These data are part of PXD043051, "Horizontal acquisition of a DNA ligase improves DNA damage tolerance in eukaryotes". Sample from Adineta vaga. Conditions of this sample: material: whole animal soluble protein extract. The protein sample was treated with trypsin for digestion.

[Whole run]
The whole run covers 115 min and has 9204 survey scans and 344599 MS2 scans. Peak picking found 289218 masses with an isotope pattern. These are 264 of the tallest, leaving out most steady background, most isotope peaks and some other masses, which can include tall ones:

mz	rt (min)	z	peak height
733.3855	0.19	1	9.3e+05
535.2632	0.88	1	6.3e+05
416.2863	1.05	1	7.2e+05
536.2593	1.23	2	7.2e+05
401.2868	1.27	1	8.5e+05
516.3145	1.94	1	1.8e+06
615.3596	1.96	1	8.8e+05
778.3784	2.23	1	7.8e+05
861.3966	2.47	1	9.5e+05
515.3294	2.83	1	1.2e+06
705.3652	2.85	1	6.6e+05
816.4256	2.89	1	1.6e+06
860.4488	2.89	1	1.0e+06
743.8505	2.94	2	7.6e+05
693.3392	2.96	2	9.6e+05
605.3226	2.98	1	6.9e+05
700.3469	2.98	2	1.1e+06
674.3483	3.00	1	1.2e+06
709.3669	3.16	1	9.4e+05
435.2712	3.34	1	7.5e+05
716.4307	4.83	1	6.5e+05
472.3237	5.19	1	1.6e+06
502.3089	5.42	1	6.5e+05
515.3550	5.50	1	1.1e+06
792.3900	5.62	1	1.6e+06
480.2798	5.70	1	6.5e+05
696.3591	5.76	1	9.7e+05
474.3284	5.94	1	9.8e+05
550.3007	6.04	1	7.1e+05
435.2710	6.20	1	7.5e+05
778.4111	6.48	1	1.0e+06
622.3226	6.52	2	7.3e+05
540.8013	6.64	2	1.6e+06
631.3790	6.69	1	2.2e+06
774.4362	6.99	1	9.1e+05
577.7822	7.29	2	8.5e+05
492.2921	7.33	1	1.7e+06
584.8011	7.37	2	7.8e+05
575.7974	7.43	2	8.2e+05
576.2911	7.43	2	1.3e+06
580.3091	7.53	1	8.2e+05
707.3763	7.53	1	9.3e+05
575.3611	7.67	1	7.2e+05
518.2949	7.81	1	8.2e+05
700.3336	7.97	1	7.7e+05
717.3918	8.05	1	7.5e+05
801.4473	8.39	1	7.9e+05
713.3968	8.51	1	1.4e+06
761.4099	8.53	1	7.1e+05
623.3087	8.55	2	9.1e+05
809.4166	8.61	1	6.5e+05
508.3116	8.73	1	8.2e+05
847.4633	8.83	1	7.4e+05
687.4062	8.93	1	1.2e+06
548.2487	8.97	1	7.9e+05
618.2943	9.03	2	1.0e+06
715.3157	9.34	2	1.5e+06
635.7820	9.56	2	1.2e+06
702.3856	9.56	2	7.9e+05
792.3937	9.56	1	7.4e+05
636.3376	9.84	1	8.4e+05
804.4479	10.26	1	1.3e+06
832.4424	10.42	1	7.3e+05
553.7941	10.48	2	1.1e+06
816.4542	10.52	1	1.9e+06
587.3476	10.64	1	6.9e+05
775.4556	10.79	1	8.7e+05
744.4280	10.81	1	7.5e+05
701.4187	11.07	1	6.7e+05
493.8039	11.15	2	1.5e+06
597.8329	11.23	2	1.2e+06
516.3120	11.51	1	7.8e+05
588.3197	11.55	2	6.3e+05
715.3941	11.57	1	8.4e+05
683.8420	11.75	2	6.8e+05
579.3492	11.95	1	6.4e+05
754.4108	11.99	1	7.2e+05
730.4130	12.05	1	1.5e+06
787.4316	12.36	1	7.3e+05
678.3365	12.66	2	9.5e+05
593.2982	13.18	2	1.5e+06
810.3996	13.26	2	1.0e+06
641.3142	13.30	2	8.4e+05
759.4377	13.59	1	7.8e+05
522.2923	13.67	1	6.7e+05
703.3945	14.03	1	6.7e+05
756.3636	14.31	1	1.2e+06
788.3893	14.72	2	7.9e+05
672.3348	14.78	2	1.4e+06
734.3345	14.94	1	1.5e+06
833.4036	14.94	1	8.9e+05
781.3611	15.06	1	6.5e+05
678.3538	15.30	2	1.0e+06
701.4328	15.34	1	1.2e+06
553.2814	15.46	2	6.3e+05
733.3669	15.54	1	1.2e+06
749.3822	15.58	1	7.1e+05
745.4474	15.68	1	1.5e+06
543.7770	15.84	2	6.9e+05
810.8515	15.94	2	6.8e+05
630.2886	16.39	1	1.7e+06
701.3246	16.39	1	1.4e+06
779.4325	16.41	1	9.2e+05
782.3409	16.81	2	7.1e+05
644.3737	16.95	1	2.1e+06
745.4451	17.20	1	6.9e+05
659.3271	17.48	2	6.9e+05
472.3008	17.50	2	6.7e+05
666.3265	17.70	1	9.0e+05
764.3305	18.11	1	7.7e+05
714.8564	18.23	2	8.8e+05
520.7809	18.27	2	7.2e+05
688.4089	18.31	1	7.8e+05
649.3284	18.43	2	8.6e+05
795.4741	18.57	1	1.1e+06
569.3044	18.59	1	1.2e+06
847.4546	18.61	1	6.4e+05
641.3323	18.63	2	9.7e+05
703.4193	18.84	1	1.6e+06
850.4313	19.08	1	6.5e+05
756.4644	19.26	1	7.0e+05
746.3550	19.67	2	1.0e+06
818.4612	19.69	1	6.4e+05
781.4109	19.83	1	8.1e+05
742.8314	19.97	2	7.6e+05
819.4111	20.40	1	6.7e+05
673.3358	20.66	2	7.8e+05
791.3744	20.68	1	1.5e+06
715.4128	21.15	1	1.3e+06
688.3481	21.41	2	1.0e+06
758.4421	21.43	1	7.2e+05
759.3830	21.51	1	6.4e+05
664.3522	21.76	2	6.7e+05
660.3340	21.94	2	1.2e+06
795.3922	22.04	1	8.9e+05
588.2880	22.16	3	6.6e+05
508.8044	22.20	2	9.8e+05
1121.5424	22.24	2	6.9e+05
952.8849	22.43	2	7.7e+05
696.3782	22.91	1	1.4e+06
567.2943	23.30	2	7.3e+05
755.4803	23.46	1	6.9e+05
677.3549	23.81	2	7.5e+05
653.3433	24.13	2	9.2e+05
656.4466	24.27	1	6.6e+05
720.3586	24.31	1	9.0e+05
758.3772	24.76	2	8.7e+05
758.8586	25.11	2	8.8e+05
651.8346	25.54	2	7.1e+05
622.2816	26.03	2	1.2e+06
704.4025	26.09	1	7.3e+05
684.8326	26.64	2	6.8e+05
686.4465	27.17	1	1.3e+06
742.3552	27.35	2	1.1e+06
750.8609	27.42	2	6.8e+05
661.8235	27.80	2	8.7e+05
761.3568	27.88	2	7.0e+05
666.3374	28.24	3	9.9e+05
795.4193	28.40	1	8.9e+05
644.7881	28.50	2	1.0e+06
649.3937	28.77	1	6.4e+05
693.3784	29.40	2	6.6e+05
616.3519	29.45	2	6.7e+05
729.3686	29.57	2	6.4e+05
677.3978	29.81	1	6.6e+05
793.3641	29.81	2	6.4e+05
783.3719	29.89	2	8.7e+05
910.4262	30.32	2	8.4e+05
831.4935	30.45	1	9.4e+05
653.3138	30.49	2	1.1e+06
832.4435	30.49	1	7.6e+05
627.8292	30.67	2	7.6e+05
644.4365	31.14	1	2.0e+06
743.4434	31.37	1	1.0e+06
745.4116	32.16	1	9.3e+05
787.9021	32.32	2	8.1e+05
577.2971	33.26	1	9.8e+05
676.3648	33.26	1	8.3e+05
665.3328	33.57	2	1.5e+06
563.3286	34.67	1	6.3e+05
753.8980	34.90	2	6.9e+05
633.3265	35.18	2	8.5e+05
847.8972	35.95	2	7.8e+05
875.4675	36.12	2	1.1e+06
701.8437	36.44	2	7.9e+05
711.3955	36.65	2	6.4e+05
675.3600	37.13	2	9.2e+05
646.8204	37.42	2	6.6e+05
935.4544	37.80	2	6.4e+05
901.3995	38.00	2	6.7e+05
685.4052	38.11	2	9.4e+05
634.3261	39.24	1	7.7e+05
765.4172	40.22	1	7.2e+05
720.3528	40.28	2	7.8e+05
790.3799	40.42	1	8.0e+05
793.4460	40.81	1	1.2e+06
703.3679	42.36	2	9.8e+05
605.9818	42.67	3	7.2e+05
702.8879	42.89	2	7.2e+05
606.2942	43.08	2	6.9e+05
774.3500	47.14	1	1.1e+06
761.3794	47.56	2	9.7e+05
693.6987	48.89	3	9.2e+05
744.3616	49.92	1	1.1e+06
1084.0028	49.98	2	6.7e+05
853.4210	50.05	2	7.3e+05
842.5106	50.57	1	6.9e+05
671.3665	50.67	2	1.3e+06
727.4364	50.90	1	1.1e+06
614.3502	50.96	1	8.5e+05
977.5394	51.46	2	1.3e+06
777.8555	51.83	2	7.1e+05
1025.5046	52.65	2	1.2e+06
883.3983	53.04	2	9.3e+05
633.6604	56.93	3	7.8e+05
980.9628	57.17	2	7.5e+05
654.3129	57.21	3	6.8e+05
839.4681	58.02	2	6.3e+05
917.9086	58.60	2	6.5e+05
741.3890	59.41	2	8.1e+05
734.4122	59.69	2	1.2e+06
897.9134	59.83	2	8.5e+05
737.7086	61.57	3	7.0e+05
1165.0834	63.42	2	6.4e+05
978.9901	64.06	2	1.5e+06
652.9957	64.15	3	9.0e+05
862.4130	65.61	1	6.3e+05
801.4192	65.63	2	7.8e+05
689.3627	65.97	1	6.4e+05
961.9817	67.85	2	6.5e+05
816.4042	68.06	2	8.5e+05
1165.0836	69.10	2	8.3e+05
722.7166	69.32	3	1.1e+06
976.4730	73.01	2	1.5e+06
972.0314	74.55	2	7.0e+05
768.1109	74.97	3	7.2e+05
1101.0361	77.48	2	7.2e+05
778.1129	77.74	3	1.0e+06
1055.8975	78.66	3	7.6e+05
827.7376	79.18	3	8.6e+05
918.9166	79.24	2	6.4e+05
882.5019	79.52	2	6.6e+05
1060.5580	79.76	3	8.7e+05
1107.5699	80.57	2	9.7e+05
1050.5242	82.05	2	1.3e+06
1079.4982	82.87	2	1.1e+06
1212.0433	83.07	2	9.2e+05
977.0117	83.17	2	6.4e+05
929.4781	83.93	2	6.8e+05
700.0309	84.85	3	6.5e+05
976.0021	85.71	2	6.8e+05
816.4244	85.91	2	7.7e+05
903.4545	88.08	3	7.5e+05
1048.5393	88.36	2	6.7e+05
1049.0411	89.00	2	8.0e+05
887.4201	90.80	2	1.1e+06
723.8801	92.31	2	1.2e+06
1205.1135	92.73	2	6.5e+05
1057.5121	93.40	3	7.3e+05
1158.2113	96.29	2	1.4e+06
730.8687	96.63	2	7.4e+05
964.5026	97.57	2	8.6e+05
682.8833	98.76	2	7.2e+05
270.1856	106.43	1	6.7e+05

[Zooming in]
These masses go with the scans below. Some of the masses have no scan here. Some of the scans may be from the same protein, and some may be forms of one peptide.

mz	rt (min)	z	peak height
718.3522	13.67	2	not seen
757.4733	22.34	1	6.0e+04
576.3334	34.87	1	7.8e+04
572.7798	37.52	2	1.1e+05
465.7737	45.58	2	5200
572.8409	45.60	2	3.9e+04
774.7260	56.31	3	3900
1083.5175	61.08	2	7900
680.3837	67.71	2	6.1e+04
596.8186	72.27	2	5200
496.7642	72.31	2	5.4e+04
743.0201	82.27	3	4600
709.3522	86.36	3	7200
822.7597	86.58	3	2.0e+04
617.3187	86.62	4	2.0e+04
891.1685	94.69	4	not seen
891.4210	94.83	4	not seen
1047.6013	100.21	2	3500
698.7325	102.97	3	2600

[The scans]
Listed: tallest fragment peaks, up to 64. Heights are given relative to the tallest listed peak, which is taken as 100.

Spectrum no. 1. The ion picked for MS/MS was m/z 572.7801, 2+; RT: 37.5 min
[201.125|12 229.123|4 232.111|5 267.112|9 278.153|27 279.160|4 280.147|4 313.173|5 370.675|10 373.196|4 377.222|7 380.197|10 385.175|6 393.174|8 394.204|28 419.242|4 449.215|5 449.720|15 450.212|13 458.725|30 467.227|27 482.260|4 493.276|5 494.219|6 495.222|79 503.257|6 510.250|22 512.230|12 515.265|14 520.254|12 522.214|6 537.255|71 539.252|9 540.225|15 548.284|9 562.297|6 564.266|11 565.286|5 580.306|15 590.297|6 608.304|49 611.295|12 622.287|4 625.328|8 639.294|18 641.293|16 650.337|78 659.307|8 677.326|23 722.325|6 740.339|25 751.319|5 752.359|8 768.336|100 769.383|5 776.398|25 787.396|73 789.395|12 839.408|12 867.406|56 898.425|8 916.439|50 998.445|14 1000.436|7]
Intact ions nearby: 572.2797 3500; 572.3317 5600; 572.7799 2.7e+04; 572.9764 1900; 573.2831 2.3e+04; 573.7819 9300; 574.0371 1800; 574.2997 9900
Peak labels: 201.13 a2, 278.15 y2, 377.22 y3, 380.20 int(LEH), 394.20 y6 2+, 449.72 y7-H2O 2+, 450.21 y7-NH3 2+, 458.73 y7 2+, 467.23 a4, 493.28 int(LEHI), 495.22 b4, 510.25 int(HIC(cam)V), 515.27 y8 2+, 537.26 y4, 540.23 int(EHIC(cam)), 564.27 prec-NH3 2+, 580.31 a5, 590.30 b5-H2O, 608.30 b5, 650.34 y5, 740.34 a6, 768.34 b6, 787.40 y6, 839.41 a7, 867.41 b7, 898.43 y7-H2O, 916.44 y7, 998.45 b8
Ranking:
* DLEHIC(cam)VMK [99%]

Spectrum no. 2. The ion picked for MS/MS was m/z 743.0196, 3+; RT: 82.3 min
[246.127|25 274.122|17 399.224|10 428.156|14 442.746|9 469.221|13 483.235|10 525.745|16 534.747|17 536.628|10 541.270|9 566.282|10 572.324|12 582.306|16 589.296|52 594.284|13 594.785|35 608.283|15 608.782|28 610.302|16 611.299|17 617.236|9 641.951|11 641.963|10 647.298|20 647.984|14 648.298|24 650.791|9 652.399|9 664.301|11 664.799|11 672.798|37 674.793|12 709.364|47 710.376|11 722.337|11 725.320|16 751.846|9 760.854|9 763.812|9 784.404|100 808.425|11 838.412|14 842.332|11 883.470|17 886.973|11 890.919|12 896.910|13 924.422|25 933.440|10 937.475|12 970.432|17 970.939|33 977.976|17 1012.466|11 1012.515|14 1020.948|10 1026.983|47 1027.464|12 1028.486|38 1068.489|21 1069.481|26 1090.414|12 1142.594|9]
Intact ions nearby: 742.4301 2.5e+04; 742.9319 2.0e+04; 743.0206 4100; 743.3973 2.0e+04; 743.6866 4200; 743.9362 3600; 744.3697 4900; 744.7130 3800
Peak labels: 246.13 a2, 274.12 b2, 525.75 b9-H2O 2+, 534.75 b9 2+, 572.32 y5, 608.28 b10 2+, 610.30 int(PDHFI), 672.80 b11 2+, 722.34 b12 2+, 784.40 y7, 883.47 y8, 896.91 b15 2+, 924.42 b7, 970.43 b16 2+, 970.94 b16 2+ isotope, 1012.52 y9, 1026.98 b17 2+, 1068.49 b9
Ranking:
* C(cam)IFKPDYSGFEVPDHFIVG [99%]

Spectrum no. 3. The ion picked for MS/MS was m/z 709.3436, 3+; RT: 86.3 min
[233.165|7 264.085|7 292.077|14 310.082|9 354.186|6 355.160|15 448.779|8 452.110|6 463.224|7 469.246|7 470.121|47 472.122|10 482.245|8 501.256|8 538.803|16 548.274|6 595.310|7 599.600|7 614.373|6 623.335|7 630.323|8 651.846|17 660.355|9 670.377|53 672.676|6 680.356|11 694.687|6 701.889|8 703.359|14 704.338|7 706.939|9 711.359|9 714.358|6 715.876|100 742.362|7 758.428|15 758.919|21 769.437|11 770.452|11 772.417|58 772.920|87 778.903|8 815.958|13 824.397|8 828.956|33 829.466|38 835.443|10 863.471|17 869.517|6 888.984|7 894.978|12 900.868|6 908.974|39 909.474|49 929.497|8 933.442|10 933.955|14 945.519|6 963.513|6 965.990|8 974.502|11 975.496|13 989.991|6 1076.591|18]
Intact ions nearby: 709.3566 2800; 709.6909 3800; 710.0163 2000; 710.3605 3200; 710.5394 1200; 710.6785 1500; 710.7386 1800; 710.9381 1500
Peak labels: 233.17 a2, 292.08 y2-H2O, 355.16 int(PEQ), 452.11 y3-H2O, 463.22 b4, 470.12 y3, 538.80 b9 2+, 651.85 b11 2+, 715.88 b12 2+, 772.42 b13 2+, 772.92 b13 2+ isotope, 828.96 b14 2+, 908.97 b15 2+, 909.47 b15 2+ isotope, 933.44 y15 2+, 963.51 b8, 965.99 b16-NH3 2+, 974.50 b16 2+, 1076.59 b9
Ranking:
* IFSDLHIHIPEQLIC(cam)MC(cam) [99%]

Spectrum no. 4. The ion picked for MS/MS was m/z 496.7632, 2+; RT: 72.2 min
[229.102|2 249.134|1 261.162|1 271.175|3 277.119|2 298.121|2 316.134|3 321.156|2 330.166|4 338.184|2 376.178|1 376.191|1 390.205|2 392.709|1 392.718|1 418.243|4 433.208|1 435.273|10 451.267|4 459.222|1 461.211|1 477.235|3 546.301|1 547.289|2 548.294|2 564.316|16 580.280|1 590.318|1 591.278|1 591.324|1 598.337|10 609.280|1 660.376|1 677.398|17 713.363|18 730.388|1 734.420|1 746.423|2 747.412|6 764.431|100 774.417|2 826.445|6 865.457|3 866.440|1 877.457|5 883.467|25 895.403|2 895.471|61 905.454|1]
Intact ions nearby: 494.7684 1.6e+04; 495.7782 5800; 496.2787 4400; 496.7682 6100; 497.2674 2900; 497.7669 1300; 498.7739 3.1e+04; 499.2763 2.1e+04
Peak labels: 229.10 b2, 261.16 int(FI), 271.18 y2-NH3, 277.12 int(EF), 298.12 b3-H2O, 316.13 b3, 330.17 int(SLE), 390.21 int(LEF), 418.24 y3-NH3, 435.27 y3, 461.21 int(MSLE), 477.24 int(SLEF), 546.30 y4-H2O, 547.29 y4-NH3, 564.32 y4, 660.38 y5-NH3, 677.40 y5, 746.42 y6-H2O, 747.41 y6-NH3, 764.43 y6, 877.46 y7-H2O, 895.47 y7
Ranking:
* PMSLEFIR [99%]

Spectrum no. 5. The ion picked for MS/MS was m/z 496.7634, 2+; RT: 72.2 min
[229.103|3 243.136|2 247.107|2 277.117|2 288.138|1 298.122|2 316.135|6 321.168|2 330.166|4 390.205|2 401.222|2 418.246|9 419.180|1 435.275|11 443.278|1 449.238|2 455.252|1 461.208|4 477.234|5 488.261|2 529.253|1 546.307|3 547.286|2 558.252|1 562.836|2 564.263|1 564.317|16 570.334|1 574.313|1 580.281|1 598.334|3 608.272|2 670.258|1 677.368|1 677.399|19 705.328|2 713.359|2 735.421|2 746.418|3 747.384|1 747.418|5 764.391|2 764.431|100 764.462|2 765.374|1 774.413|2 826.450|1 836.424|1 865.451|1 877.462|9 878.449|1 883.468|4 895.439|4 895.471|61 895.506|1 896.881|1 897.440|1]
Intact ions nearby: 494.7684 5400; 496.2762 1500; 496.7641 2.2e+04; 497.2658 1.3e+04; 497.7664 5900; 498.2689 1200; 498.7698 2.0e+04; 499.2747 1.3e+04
The same precursor as scan 4 and at about the same time. The peaks in common include scan 4's b2, b3, y3, y4, y5, y6 and y7.
Peak labels: 229.10 b2, 243.14 int(LE), 277.12 int(EF), 288.14 a3, 298.12 b3-H2O, 316.14 b3, 330.17 int(SLE), 390.21 int(LEF), 418.25 y3-NH3, 435.28 y3, 461.21 int(MSLE), 477.23 int(SLEF), 488.26 prec-NH3 2+, 546.31 y4-H2O, 547.29 y4-NH3, 558.25 b5, 564.32 y4, 677.40 y5, 705.33 b6, 746.42 y6-H2O, 747.42 y6-NH3, 764.43 y6, 877.46 y7-H2O, 878.45 y7-NH3, 895.47 y7
Ranking:
* PMSLEFIR [99%]

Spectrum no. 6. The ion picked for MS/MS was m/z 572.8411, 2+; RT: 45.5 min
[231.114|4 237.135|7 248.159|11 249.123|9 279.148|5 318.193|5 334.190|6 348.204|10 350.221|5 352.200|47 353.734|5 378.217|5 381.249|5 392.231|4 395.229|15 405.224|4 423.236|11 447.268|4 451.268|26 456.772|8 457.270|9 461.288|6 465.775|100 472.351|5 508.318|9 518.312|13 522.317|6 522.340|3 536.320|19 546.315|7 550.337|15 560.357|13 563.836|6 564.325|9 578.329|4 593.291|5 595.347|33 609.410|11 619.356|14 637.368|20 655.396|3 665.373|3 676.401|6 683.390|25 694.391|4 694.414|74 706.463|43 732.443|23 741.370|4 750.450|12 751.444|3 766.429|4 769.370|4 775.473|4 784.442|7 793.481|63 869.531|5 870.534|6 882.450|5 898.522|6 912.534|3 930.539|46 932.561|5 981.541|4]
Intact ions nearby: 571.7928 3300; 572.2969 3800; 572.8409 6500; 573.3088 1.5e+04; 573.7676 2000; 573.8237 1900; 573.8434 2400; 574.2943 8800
Peak labels: 231.11 int(FT-H2O), 237.14 int(HV), 248.16 y2, 249.12 int(FT), 334.19 b3-H2O, 350.22 int(IHV), 352.20 b3, 395.23 y3, 423.24 int(HVVS), 451.27 b4, 456.77 y8-H2O 2+, 457.27 y8-H2O 2+ isotope, 465.78 y8 2+, 508.32 y4, 522.32 y9 2+, 522.34 a5, 550.34 b5, 563.84 prec-H2O 2+, 564.33 prec-NH3 2+, 595.35 y5, 619.36 b6-H2O, 637.37 b6, 676.40 y6-H2O, 694.41 y6, 732.44 b7-H2O, 750.45 b7, 775.47 y7-H2O, 793.48 y7, 912.53 y8-H2O, 930.54 y8
Ranking:
* TIHVVSLFTK [99%]

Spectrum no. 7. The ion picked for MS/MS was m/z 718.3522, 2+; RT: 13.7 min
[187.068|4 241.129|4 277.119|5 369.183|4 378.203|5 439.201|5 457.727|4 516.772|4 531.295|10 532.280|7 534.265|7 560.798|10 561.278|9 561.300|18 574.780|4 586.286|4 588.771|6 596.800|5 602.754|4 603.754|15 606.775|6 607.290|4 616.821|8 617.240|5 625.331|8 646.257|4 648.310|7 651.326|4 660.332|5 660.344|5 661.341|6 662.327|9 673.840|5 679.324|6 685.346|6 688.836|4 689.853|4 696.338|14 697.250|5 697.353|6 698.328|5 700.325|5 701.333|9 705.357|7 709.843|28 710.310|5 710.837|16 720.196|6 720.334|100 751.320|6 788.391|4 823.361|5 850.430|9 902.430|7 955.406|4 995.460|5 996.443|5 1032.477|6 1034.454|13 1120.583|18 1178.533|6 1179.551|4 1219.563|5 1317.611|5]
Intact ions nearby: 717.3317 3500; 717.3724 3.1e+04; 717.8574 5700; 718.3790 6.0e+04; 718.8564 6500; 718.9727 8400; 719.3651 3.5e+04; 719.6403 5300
Peak labels: 241.13 b2-NH3, 531.30 y4, 534.27 b4, 648.31 b5, 660.33 y5, 709.84 prec-NH3 2+, 788.39 y6, 902.43 y7, 1034.45 b8, 1178.53 y9, 1317.61 y10-NH3
Ranking:
* TRFENQEEINR [99%]

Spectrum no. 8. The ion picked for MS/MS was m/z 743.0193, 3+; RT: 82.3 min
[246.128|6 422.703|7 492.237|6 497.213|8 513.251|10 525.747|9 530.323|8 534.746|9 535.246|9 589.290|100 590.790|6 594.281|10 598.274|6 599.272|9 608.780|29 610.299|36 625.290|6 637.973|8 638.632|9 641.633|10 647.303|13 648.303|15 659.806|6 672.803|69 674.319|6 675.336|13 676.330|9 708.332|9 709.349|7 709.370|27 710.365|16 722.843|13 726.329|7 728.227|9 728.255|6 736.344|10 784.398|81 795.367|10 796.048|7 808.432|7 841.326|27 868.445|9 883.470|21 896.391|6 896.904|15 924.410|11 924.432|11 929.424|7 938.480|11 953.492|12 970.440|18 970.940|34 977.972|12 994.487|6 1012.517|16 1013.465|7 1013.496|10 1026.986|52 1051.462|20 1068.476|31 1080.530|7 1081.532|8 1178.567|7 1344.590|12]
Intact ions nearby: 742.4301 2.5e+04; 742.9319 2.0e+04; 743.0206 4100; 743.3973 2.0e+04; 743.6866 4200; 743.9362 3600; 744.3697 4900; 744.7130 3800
The same precursor as scan 2 and at about the same time. Shared peaks include scan 2's b9 2+, b11 2+, b15 2+, b16 2+, b17 2+, y7, y8 and y9.
Peak labels: 246.13 a2, 497.21 int(PDHF), 513.25 int(DHFI), 525.75 b9-H2O 2+, 534.75 b9 2+, 535.25 b9 2+ isotope, 599.27 b10-H2O 2+, 610.30 int(PDHFI), 672.80 b11 2+, 709.37 int(PDHFIV), 784.40 y7, 883.47 y8, 896.90 b15 2+, 924.43 b7, 970.44 b16 2+, 970.94 b16 2+ isotope, 994.49 y9-H2O, 1012.52 y9, 1026.99 b17 2+, 1051.46 b9-NH3, 1068.48 b9, 1344.59 b11
Ranking:
* C(cam)IFKPDYSGFEVPDHFIVG [90%]

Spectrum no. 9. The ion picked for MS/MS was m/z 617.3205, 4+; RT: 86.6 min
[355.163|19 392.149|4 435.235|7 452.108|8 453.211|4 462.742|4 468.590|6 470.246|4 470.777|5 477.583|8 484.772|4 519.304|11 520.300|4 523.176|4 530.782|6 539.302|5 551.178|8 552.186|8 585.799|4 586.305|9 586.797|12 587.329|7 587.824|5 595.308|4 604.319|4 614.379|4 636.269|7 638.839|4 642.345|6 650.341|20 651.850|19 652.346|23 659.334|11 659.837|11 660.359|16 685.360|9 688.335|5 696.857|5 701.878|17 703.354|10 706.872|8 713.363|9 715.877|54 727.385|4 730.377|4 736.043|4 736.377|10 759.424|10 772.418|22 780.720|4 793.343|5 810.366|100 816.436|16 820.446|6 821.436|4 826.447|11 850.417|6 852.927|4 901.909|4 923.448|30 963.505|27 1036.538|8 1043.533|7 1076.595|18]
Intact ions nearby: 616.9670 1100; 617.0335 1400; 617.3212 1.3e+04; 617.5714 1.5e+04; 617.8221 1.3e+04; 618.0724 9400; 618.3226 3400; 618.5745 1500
Relative to scan 3, this peptide measures about 340.24 Da heavier. The peaks in common include that scan's b8, b9, b11 2+, b12 2+ and b13 2+. Moved by the same mass: scan 3's y3 to 810.37 (y6 here).
Peak labels: 355.16 int(PEQ), 452.11 int(C(cam)MC(cam)), 453.21 int(SDLH), 477.58 b12 3+, 519.30 y4, 551.18 int(C(cam)MC(cam)V), 587.33 b10 2+, 650.34 y5, 651.85 b11 2+, 652.35 b11 2+ isotope, 703.35 b17 3+, 706.87 b12-H2O 2+, 713.36 b6, 715.88 b12 2+, 736.04 y18 3+, 736.38 b18 3+, 772.42 b13 2+, 793.34 y6-NH3, 810.37 y6, 820.45 b14-NH3 2+, 826.45 b7, 923.45 y7, 963.51 b8, 1036.54 y8, 1076.60 b9
Ranking:
* IFSDLHIHIPEQLIC(cam)MC(cam)VLK [99%]

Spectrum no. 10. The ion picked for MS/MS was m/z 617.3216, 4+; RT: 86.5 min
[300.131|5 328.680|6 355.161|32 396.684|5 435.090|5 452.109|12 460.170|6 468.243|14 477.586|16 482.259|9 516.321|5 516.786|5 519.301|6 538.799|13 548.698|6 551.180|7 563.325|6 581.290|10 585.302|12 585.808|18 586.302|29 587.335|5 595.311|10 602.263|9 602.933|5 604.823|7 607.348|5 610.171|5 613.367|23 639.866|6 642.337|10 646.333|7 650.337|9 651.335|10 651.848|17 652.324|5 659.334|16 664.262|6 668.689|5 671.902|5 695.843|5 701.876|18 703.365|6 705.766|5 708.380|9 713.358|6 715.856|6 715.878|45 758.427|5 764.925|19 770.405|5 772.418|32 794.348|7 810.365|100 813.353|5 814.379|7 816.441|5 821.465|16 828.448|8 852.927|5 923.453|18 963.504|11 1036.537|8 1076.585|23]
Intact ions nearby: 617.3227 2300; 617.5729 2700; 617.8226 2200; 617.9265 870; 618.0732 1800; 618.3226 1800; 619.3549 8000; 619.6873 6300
Same precursor as scan 9 and at about the same time. Recurring here: scan 9's b12 2+, b12 3+, b13 2+, y4, y5, y6, y7 and y8.
Peak labels: 355.16 int(PEQ), 452.11 int(C(cam)MC(cam)), 468.24 int(IPEQ), 477.59 b12 3+, 482.26 b8 2+, 519.30 y4, 538.80 b9 2+, 551.18 int(C(cam)MC(cam)V), 585.30 y14 3+, 587.34 b10 2+, 650.34 y5, 651.85 b11 2+, 668.69 y16 3+, 695.84 y11 2+, 713.36 b6, 715.88 b12 2+, 772.42 b13 2+, 810.37 y6, 923.45 y7, 963.50 b8, 1036.54 y8, 1076.59 b9
Ranking:
* IFSDLHIHIPEQLIC(cam)MC(cam)VLK [99%]

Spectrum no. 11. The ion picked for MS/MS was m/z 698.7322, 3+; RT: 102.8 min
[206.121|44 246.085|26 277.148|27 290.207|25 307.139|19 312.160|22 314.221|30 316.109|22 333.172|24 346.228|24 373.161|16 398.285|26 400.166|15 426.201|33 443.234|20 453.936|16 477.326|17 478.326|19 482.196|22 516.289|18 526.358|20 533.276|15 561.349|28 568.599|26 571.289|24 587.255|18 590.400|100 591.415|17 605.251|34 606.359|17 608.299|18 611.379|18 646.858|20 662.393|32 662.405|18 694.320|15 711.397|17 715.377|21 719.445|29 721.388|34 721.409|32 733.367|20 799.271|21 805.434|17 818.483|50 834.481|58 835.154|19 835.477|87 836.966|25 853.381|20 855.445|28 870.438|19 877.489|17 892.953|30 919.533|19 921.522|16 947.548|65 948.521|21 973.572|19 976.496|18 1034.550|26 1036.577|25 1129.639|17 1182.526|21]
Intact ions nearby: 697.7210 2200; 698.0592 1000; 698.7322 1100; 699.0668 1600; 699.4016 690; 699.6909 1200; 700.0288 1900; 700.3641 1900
Peak labels: 346.23 b3-H2O, 477.33 b4, 561.35 y5, 590.40 b5, 662.39 y6, 719.45 b6, 818.48 y8, 834.48 b7, 919.53 y9, 947.55 b8, 1034.55 y10, 1129.64 y11-H2O
Ranking:
* HLLIIEDIIDTGVTMVALK [99%]

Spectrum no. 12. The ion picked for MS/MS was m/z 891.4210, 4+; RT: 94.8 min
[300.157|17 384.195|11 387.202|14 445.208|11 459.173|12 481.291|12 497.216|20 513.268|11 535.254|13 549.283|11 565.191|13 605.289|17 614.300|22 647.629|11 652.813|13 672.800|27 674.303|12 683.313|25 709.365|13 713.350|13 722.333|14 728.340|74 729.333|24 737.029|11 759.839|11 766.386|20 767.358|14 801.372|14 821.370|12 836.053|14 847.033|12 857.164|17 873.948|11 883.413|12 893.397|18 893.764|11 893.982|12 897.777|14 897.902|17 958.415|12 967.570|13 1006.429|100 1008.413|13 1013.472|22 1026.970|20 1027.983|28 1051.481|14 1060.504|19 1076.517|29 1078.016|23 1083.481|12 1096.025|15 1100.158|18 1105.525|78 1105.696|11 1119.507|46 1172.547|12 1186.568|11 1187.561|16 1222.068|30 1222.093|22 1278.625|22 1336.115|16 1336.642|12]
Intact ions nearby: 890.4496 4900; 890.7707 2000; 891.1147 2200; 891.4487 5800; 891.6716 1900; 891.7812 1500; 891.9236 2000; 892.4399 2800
Peak labels: 300.16 int(ALD), 497.22 int(PDHF), 549.28 b4, 614.30 y4, 672.80 b11 2+, 709.37 int(PDHFIV), 722.33 b12 2+, 728.34 y5, 737.03 b19 3+, 1006.43 y7, 1026.97 b17 2+, 1051.48 y17-NH3 2+, 1076.52 b18 2+, 1096.03 b19-H2O 2+, 1119.51 y8, 1172.55 y9-H2O, 1186.57 b20 2+, 1222.07 b21 2+, 1278.63 b22 2+, 1336.12 b23 2+
Ranking:
* C(cam)IFKPDYSGFEVPDHFIVGYALDYNEYFR at M+1 [90%]

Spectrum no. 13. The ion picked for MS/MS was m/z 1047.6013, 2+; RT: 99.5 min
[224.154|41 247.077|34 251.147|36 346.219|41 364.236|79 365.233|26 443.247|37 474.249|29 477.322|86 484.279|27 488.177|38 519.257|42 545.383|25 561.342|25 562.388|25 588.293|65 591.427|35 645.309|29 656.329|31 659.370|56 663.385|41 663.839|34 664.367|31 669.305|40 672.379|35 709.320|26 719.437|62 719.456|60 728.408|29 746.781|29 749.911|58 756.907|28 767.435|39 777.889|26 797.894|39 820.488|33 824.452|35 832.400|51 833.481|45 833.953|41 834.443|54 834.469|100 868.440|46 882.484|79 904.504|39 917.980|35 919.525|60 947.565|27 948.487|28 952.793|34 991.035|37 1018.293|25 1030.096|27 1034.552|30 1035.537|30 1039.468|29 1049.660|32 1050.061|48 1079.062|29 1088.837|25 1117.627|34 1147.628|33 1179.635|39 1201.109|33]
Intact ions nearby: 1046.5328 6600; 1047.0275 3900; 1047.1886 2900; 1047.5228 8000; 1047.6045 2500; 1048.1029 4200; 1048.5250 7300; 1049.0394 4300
Same neutral mass as scan 11, in a different charge state, but 3 min earlier. Shared peaks include that scan's b4, b6, b7, b8, y5, y9 and y10.
Peak labels: 251.15 b2, 346.22 b3-H2O, 364.24 b3, 443.25 int(IIDT), 477.32 b4, 561.34 y5, 719.44 b6, 767.44 b14 2+, 834.47 b7, 882.48 b16 2+, 919.53 y9, 947.57 b8, 1034.55 y10, 1147.63 y11
Ranking:
* HLLIIEDIIDTGVTMVALK [99%]

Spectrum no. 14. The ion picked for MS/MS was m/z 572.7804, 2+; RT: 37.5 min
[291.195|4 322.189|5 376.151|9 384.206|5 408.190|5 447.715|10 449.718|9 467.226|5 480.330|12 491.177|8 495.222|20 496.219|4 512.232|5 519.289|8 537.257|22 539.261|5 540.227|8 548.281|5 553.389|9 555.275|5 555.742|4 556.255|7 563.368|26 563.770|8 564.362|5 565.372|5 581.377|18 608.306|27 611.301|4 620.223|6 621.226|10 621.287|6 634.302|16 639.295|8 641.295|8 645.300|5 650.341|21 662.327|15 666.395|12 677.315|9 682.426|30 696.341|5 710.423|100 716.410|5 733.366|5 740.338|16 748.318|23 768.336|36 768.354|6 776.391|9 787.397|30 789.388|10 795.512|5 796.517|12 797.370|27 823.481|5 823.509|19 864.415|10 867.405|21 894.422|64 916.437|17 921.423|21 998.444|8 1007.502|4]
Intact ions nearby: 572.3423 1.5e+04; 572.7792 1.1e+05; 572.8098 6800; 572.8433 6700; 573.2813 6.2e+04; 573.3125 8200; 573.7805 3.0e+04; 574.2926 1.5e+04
Same precursor as scan 1 and at about the same time. The peaks in common include that scan's b5, b6, b7, b8, y4, y5, y6 and y7.
Peak labels: 449.72 y7-H2O 2+, 467.23 a4, 495.22 b4, 537.26 y4, 540.23 int(EHIC(cam)), 563.77 prec-H2O 2+, 608.31 b5, 650.34 y5, 740.34 a6, 768.34 b6, 787.40 y6, 867.41 b7, 916.44 y7, 998.44 b8
Ranking:
* DLEHIC(cam)VMK [99%]

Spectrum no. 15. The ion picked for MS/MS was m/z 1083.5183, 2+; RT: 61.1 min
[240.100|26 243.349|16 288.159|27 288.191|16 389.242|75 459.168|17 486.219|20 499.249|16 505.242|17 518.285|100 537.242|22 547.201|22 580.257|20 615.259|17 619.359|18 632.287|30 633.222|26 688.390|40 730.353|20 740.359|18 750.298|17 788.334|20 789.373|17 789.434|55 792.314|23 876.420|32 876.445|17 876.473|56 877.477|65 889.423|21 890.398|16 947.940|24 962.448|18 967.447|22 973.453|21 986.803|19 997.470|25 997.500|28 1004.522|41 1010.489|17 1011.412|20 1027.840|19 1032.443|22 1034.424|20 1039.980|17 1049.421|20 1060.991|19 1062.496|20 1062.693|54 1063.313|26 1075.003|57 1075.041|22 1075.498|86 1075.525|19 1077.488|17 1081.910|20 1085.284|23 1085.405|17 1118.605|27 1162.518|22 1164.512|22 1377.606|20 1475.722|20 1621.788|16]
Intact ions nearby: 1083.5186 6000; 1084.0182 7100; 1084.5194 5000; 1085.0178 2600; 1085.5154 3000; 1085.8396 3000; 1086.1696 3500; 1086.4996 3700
Peak labels: 288.16 b3, 389.24 y3, 518.29 y4, 615.26 b6-NH3, 632.29 b6, 688.39 y6, 789.43 y7, 792.31 b7, 876.47 y8, 1004.52 y9, 1039.98 y18 2+, 1049.42 b9, 1075.00 prec-NH3 2+, 1075.50 prec-NH3 2+ isotope, 1162.52 b10, 1377.61 b12, 1621.79 y14
Ranking:
* SSLEQSC(cam)QELQSTAVELEK [99%]

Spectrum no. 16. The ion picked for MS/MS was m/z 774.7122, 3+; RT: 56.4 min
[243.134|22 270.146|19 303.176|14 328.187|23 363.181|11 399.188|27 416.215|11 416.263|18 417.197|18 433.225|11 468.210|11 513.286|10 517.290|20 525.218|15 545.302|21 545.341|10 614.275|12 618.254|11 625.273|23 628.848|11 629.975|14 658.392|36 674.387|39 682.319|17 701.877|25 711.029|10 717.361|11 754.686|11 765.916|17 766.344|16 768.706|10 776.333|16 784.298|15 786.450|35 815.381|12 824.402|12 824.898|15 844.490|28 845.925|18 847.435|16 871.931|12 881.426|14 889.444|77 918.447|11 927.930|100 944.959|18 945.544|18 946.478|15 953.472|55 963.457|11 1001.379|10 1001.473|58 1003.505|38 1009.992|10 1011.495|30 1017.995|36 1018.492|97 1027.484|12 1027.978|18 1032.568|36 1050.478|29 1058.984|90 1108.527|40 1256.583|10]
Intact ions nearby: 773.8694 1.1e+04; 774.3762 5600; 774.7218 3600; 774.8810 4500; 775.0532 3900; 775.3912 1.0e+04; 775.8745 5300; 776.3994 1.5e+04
Relative to scan 15, the neutral mass is about 156.09 Da heavier. Shifted by that mass: that scan's y3 to 545.34 (y4 here), y4 to 674.39 (y5 here), y6 to 844.49 (y7 here), y7 to 945.54 (y8 here), y8 to 1032.57 (y9 here).
Peak labels: 270.15 b3-H2O, 399.19 b4-H2O, 417.20 b4, 545.34 y4, 614.28 b6-H2O, 628.85 y11-NH3 2+, 674.39 y5, 701.88 y12 2+, 765.92 y13 2+, 768.71 prec-H2O 3+, 844.49 y7, 845.93 y14 2+, 889.44 y15 2+, 944.96 y16-NH3 2+, 945.54 y8, 953.47 y16 2+, 1018.00 y17 2+, 1032.57 y9
Ranking:
* SSLEQSC(cam)QELQSTAVELEKR [99%]

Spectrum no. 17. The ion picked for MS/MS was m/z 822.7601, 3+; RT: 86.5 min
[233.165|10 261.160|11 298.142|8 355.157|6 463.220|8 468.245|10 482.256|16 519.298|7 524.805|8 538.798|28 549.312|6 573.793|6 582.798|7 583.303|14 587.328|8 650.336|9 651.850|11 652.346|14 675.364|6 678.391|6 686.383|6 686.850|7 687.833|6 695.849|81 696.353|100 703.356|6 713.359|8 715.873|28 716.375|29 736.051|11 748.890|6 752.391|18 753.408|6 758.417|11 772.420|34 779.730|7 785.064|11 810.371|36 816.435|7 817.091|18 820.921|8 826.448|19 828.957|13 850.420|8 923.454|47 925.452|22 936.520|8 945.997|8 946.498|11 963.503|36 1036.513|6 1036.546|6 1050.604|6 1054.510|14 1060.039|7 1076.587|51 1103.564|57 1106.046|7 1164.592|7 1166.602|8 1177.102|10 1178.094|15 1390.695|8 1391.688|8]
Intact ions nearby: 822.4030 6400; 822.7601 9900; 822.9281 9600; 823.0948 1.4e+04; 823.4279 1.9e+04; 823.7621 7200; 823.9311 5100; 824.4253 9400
Same neutral mass as scan 10, in a different charge state and at about the same time. Recurring here: that scan's b12 2+, b13 2+, y4, y5, y6, y7, y8 and y11 2+.
Peak labels: 233.17 a2, 261.16 b2, 463.22 b4, 468.25 int(IPEQ), 482.26 b8 2+, 519.30 y4, 538.80 b9 2+, 582.80 y9 2+, 587.33 b10 2+, 650.34 y5, 651.85 b11 2+, 652.35 b11 2+ isotope, 686.85 y11-H2O 2+, 695.85 y11 2+, 696.35 y11 2+ isotope, 713.36 b6, 715.87 b12 2+, 716.38 b12 2+ isotope, 752.39 y12 2+, 772.42 b13 2+, 785.06 y19 3+, 810.37 y6, 817.09 prec-NH3 3+, 820.92 y13 2+, 826.45 b7, 828.96 b14 2+, 923.45 y7, 946.00 y15 2+, 946.50 y15 2+ isotope, 963.50 b8, 1036.55 y8, 1054.51 b17 2+, 1060.04 y17 2+, 1076.59 b9, 1103.56 y18 2+, 1164.59 y9, 1177.10 y19 2+, 1390.70 y11, 1391.69 y11 isotope
Ranking:
* IFSDLHIHIPEQLIC(cam)MC(cam)VLK [99%]

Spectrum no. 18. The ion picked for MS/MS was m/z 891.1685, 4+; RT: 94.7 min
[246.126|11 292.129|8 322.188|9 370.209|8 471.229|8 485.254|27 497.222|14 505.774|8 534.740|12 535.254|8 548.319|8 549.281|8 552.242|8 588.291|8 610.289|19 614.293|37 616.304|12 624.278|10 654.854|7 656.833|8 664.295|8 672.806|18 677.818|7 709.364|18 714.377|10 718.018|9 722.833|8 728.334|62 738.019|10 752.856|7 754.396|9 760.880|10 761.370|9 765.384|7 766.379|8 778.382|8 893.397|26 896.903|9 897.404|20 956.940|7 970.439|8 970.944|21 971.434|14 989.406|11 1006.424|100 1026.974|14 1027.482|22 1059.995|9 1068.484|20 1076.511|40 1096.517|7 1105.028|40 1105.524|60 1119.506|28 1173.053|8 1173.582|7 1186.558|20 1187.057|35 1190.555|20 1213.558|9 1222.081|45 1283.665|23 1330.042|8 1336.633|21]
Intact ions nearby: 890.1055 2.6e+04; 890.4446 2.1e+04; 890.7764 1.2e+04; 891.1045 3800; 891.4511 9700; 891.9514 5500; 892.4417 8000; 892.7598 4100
Compared with scan 2, the neutral mass is about 1334.61 Da heavier. Recurring here: that scan's b9, b9 2+, b11 2+, b15 2+, b16 2+ and b17 2+.
Peak labels: 246.13 a2, 292.13 int(SGF), 322.19 y2, 485.25 y3, 497.22 b8-H2O 2+, 534.74 b9 2+, 549.28 b4, 614.29 y4, 664.30 b11-NH3 2+, 672.81 b11 2+, 709.36 int(PDHFIV), 718.02 b18 3+, 728.33 y5, 761.37 b6, 896.90 b15 2+, 897.40 b15 2+ isotope, 970.44 b16 2+, 989.41 y7-NH3, 1006.42 y7, 1026.97 b17 2+, 1027.48 b17 2+ isotope, 1060.00 y17 2+, 1068.48 b9, 1076.51 b18 2+, 1096.52 b19-NH3 2+, 1105.03 b19 2+, 1105.52 b19 2+ isotope, 1119.51 y8, 1186.56 b20 2+, 1187.06 b20 2+ isotope, 1190.56 y9, 1213.56 b21-NH3 2+, 1222.08 b21 2+
Ranking:
* C(cam)IFKPDYSGFEVPDHFIVGYALDYNEYFR [99%]

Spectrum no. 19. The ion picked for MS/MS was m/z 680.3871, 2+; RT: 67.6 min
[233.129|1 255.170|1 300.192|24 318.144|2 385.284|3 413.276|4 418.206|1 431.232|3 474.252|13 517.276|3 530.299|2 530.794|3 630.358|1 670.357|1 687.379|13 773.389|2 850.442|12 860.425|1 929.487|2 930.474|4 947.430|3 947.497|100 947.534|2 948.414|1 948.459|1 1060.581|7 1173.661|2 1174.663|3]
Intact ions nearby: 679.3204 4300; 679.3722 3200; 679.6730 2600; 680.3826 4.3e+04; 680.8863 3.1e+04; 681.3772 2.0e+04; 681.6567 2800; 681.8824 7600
Peak labels: 300.19 b3, 318.14 int(PYG), 385.28 a4, 413.28 b4, 418.21 y3, 431.23 int(IPYG), 474.25 y8 2+, 517.28 y4, 530.30 int(PYGLV), 530.79 y9 2+, 630.36 y5, 670.36 y6-NH3, 687.38 y6, 850.44 y7, 929.49 y8-H2O, 930.47 y8-NH3, 947.50 y8, 1060.58 y9, 1173.66 y10, 1174.66 y10 isotope
Ranking:
* SVLIPYGLVQDR [99%]

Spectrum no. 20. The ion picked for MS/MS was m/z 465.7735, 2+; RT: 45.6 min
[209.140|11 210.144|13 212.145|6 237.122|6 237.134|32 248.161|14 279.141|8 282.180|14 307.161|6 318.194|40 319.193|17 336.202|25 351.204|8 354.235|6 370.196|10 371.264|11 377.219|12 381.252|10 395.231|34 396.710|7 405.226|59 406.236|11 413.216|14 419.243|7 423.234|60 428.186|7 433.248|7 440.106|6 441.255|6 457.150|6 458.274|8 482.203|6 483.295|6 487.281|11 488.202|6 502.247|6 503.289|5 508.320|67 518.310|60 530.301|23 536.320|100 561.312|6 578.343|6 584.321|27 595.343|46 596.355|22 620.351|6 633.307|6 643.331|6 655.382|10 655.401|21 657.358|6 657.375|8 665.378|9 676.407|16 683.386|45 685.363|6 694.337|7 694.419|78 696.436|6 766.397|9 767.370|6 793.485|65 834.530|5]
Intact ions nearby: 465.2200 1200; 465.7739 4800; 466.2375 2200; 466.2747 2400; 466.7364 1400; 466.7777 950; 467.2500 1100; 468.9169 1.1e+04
Relative to scan 6, this peptide measures about 214.14 Da lighter. The two peak together, so the shorter may have broken off the longer in the ion source. Recurring here: that scan's y2, y3, y4, y5, y6 and y7. Moved by the same mass: that scan's b4 to 237.13 (b2 here), b5 to 336.20 (b3 here), b6 to 423.23 (b4 here), b7 to 536.32 (b5 here).
Peak labels: 209.14 a2, 237.13 b2, 248.16 y2, 318.19 b3-H2O, 336.20 b3, 377.22 y3-H2O, 395.23 y3, 405.23 b4-H2O, 423.23 b4, 508.32 y4, 518.31 b5-H2O, 536.32 b5, 595.34 y5, 665.38 b6-H2O, 676.41 y6-H2O, 683.39 b6, 694.42 y6, 793.49 y7
Ranking:
* HVVSLFTK [99%]

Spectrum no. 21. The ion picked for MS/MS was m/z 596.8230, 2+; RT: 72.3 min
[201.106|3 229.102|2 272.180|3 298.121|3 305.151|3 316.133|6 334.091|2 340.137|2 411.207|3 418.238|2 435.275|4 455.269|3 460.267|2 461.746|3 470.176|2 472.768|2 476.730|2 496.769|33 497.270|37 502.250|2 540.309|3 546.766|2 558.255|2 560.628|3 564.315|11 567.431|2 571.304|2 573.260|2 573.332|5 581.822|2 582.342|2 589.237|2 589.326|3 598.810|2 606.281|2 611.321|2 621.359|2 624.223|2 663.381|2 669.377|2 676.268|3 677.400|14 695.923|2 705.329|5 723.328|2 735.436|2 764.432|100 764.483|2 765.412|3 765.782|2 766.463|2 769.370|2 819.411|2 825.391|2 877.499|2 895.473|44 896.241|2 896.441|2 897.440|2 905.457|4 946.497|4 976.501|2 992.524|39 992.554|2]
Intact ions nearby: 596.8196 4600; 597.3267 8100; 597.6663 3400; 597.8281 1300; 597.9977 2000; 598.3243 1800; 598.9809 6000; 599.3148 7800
Relative to scan 5, this peptide measures about 200.12 Da heavier. Shared peaks include that scan's y3, y4, y5, y6 and y7. Moved by the same mass: that scan's b6 to 905.46 (b8 here).
Peak labels: 201.11 int(PM-CO), 229.10 int(PM), 298.12 int(PMS-H2O), 316.13 int(PMS), 411.21 b4-H2O, 435.28 y3, 496.77 y8 2+, 497.27 y8 2+ isotope, 564.32 y4, 611.32 b6-H2O, 677.40 y5, 705.33 int(PMSLEF), 764.43 y6, 895.47 y7, 905.46 b8, 992.52 y8
Ranking:
* SLPMSLEFIR [99%]

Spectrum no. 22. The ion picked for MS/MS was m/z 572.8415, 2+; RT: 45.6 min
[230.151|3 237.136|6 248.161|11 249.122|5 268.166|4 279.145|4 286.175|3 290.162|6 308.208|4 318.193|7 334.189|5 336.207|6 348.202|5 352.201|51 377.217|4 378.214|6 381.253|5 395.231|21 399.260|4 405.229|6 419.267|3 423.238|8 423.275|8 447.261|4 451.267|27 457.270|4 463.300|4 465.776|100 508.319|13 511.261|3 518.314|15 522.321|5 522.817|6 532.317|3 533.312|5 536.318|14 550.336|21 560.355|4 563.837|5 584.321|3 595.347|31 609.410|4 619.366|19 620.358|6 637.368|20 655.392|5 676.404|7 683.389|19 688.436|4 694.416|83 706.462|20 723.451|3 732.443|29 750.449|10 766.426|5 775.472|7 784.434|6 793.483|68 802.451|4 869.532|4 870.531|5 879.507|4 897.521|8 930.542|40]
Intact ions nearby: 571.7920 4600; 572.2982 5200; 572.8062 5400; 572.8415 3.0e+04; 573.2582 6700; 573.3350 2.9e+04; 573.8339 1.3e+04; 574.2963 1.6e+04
The same precursor as scan 6 and at about the same time. Shared peaks include that scan's y3, y4, y5, y6, y7, y8, y8 2+ and y9 2+.
Peak labels: 230.15 y2-H2O, 237.14 int(HV), 248.16 y2, 249.12 int(FT), 268.17 int(VVS-H2O), 286.18 int(VVS), 334.19 b3-H2O, 336.21 int(HVV), 352.20 b3, 377.22 y3-H2O, 395.23 y3, 399.26 int(VVSL), 423.24 int(HVVS), 423.28 a4, 447.26 int(VSLF), 451.27 b4, 465.78 y8 2+, 508.32 y4, 522.32 y9 2+, 550.34 b5, 563.84 prec-H2O 2+, 595.35 y5, 637.37 b6, 676.40 y6-H2O, 694.42 y6, 732.44 b7-H2O, 750.45 b7, 775.47 y7-H2O, 793.48 y7, 869.53 a8, 879.51 b8-H2O, 897.52 b8, 930.54 y8
Ranking:
* TIHVVSLFTK [99%]

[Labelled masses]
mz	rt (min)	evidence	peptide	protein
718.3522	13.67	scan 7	TRFENQEEINR	Uncharacterized protein (A0A813N7C6)
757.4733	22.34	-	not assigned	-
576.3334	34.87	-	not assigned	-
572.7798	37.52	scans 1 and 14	DLEHIC(cam)VMK	Hypoxanthine phosphoribosyltransferase (A0A814YKE1)
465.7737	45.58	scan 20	HVVSLFTK	Hypoxanthine phosphoribosyltransferase (A0A814YKE1)
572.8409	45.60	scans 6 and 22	TIHVVSLFTK	Hypoxanthine phosphoribosyltransferase (A0A814YKE1)
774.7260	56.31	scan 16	SSLEQSC(cam)QELQSTAVELEKR	Uncharacterized protein (A0A813N7C6)
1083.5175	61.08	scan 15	SSLEQSC(cam)QELQSTAVELEK	Uncharacterized protein (A0A813N7C6)
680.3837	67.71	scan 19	SVLIPYGLVQDR	Hypoxanthine phosphoribosyltransferase (A0A814YKE1)
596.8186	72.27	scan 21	SLPMSLEFIR	Hypoxanthine phosphoribosyltransferase (A0A814YKE1)
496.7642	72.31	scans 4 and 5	PMSLEFIR	Hypoxanthine phosphoribosyltransferase (A0A814YKE1)
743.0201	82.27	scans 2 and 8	C(cam)IFKPDYSGFEVPDHFIVG	Hypoxanthine phosphoribosyltransferase (A0A814YKE1)
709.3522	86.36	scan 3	IFSDLHIHIPEQLIC(cam)MC(cam)	Hypoxanthine phosphoribosyltransferase (A0A814YKE1)
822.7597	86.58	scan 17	IFSDLHIHIPEQLIC(cam)MC(cam)VLK	Hypoxanthine phosphoribosyltransferase (A0A814YKE1)
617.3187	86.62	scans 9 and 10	IFSDLHIHIPEQLIC(cam)MC(cam)VLK	Hypoxanthine phosphoribosyltransferase (A0A814YKE1)
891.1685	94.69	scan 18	C(cam)IFKPDYSGFEVPDHFIVGYALDYNEYFR	Hypoxanthine phosphoribosyltransferase (A0A814YKE1)
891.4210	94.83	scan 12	C(cam)IFKPDYSGFEVPDHFIVGYALDYNEYFR at M+1	Hypoxanthine phosphoribosyltransferase (A0A814YKE1)
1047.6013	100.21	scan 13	HLLIIEDIIDTGVTMVALK	Hypoxanthine phosphoribosyltransferase (A0A814YKE1)
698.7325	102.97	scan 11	HLLIIEDIIDTGVTMVALK	Hypoxanthine phosphoribosyltransferase (A0A814YKE1)

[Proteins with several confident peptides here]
- Scans 1, 2, 3, 4, 5, 6, 8, 9, 10, 11, 12, 13, 14, 17, 18, 19, 20, 21 and 22: 11 peptides of Hypoxanthine phosphoribosyltransferase (EDS130_LOCUS19113, A0A814YKE1, Adineta ricciae). These scans cover residues 44-55, 63-82, 106-115, 143-161, 171-180 and 187-224 of its 240 residues.
- Scans 7, 15 and 16: 3 peptides of Uncharacterized protein (EDS130_LOCUS1363, A0A813N7C6, Adineta ricciae). These scans cover residues 24-43 and 68-78 of its 227 residues.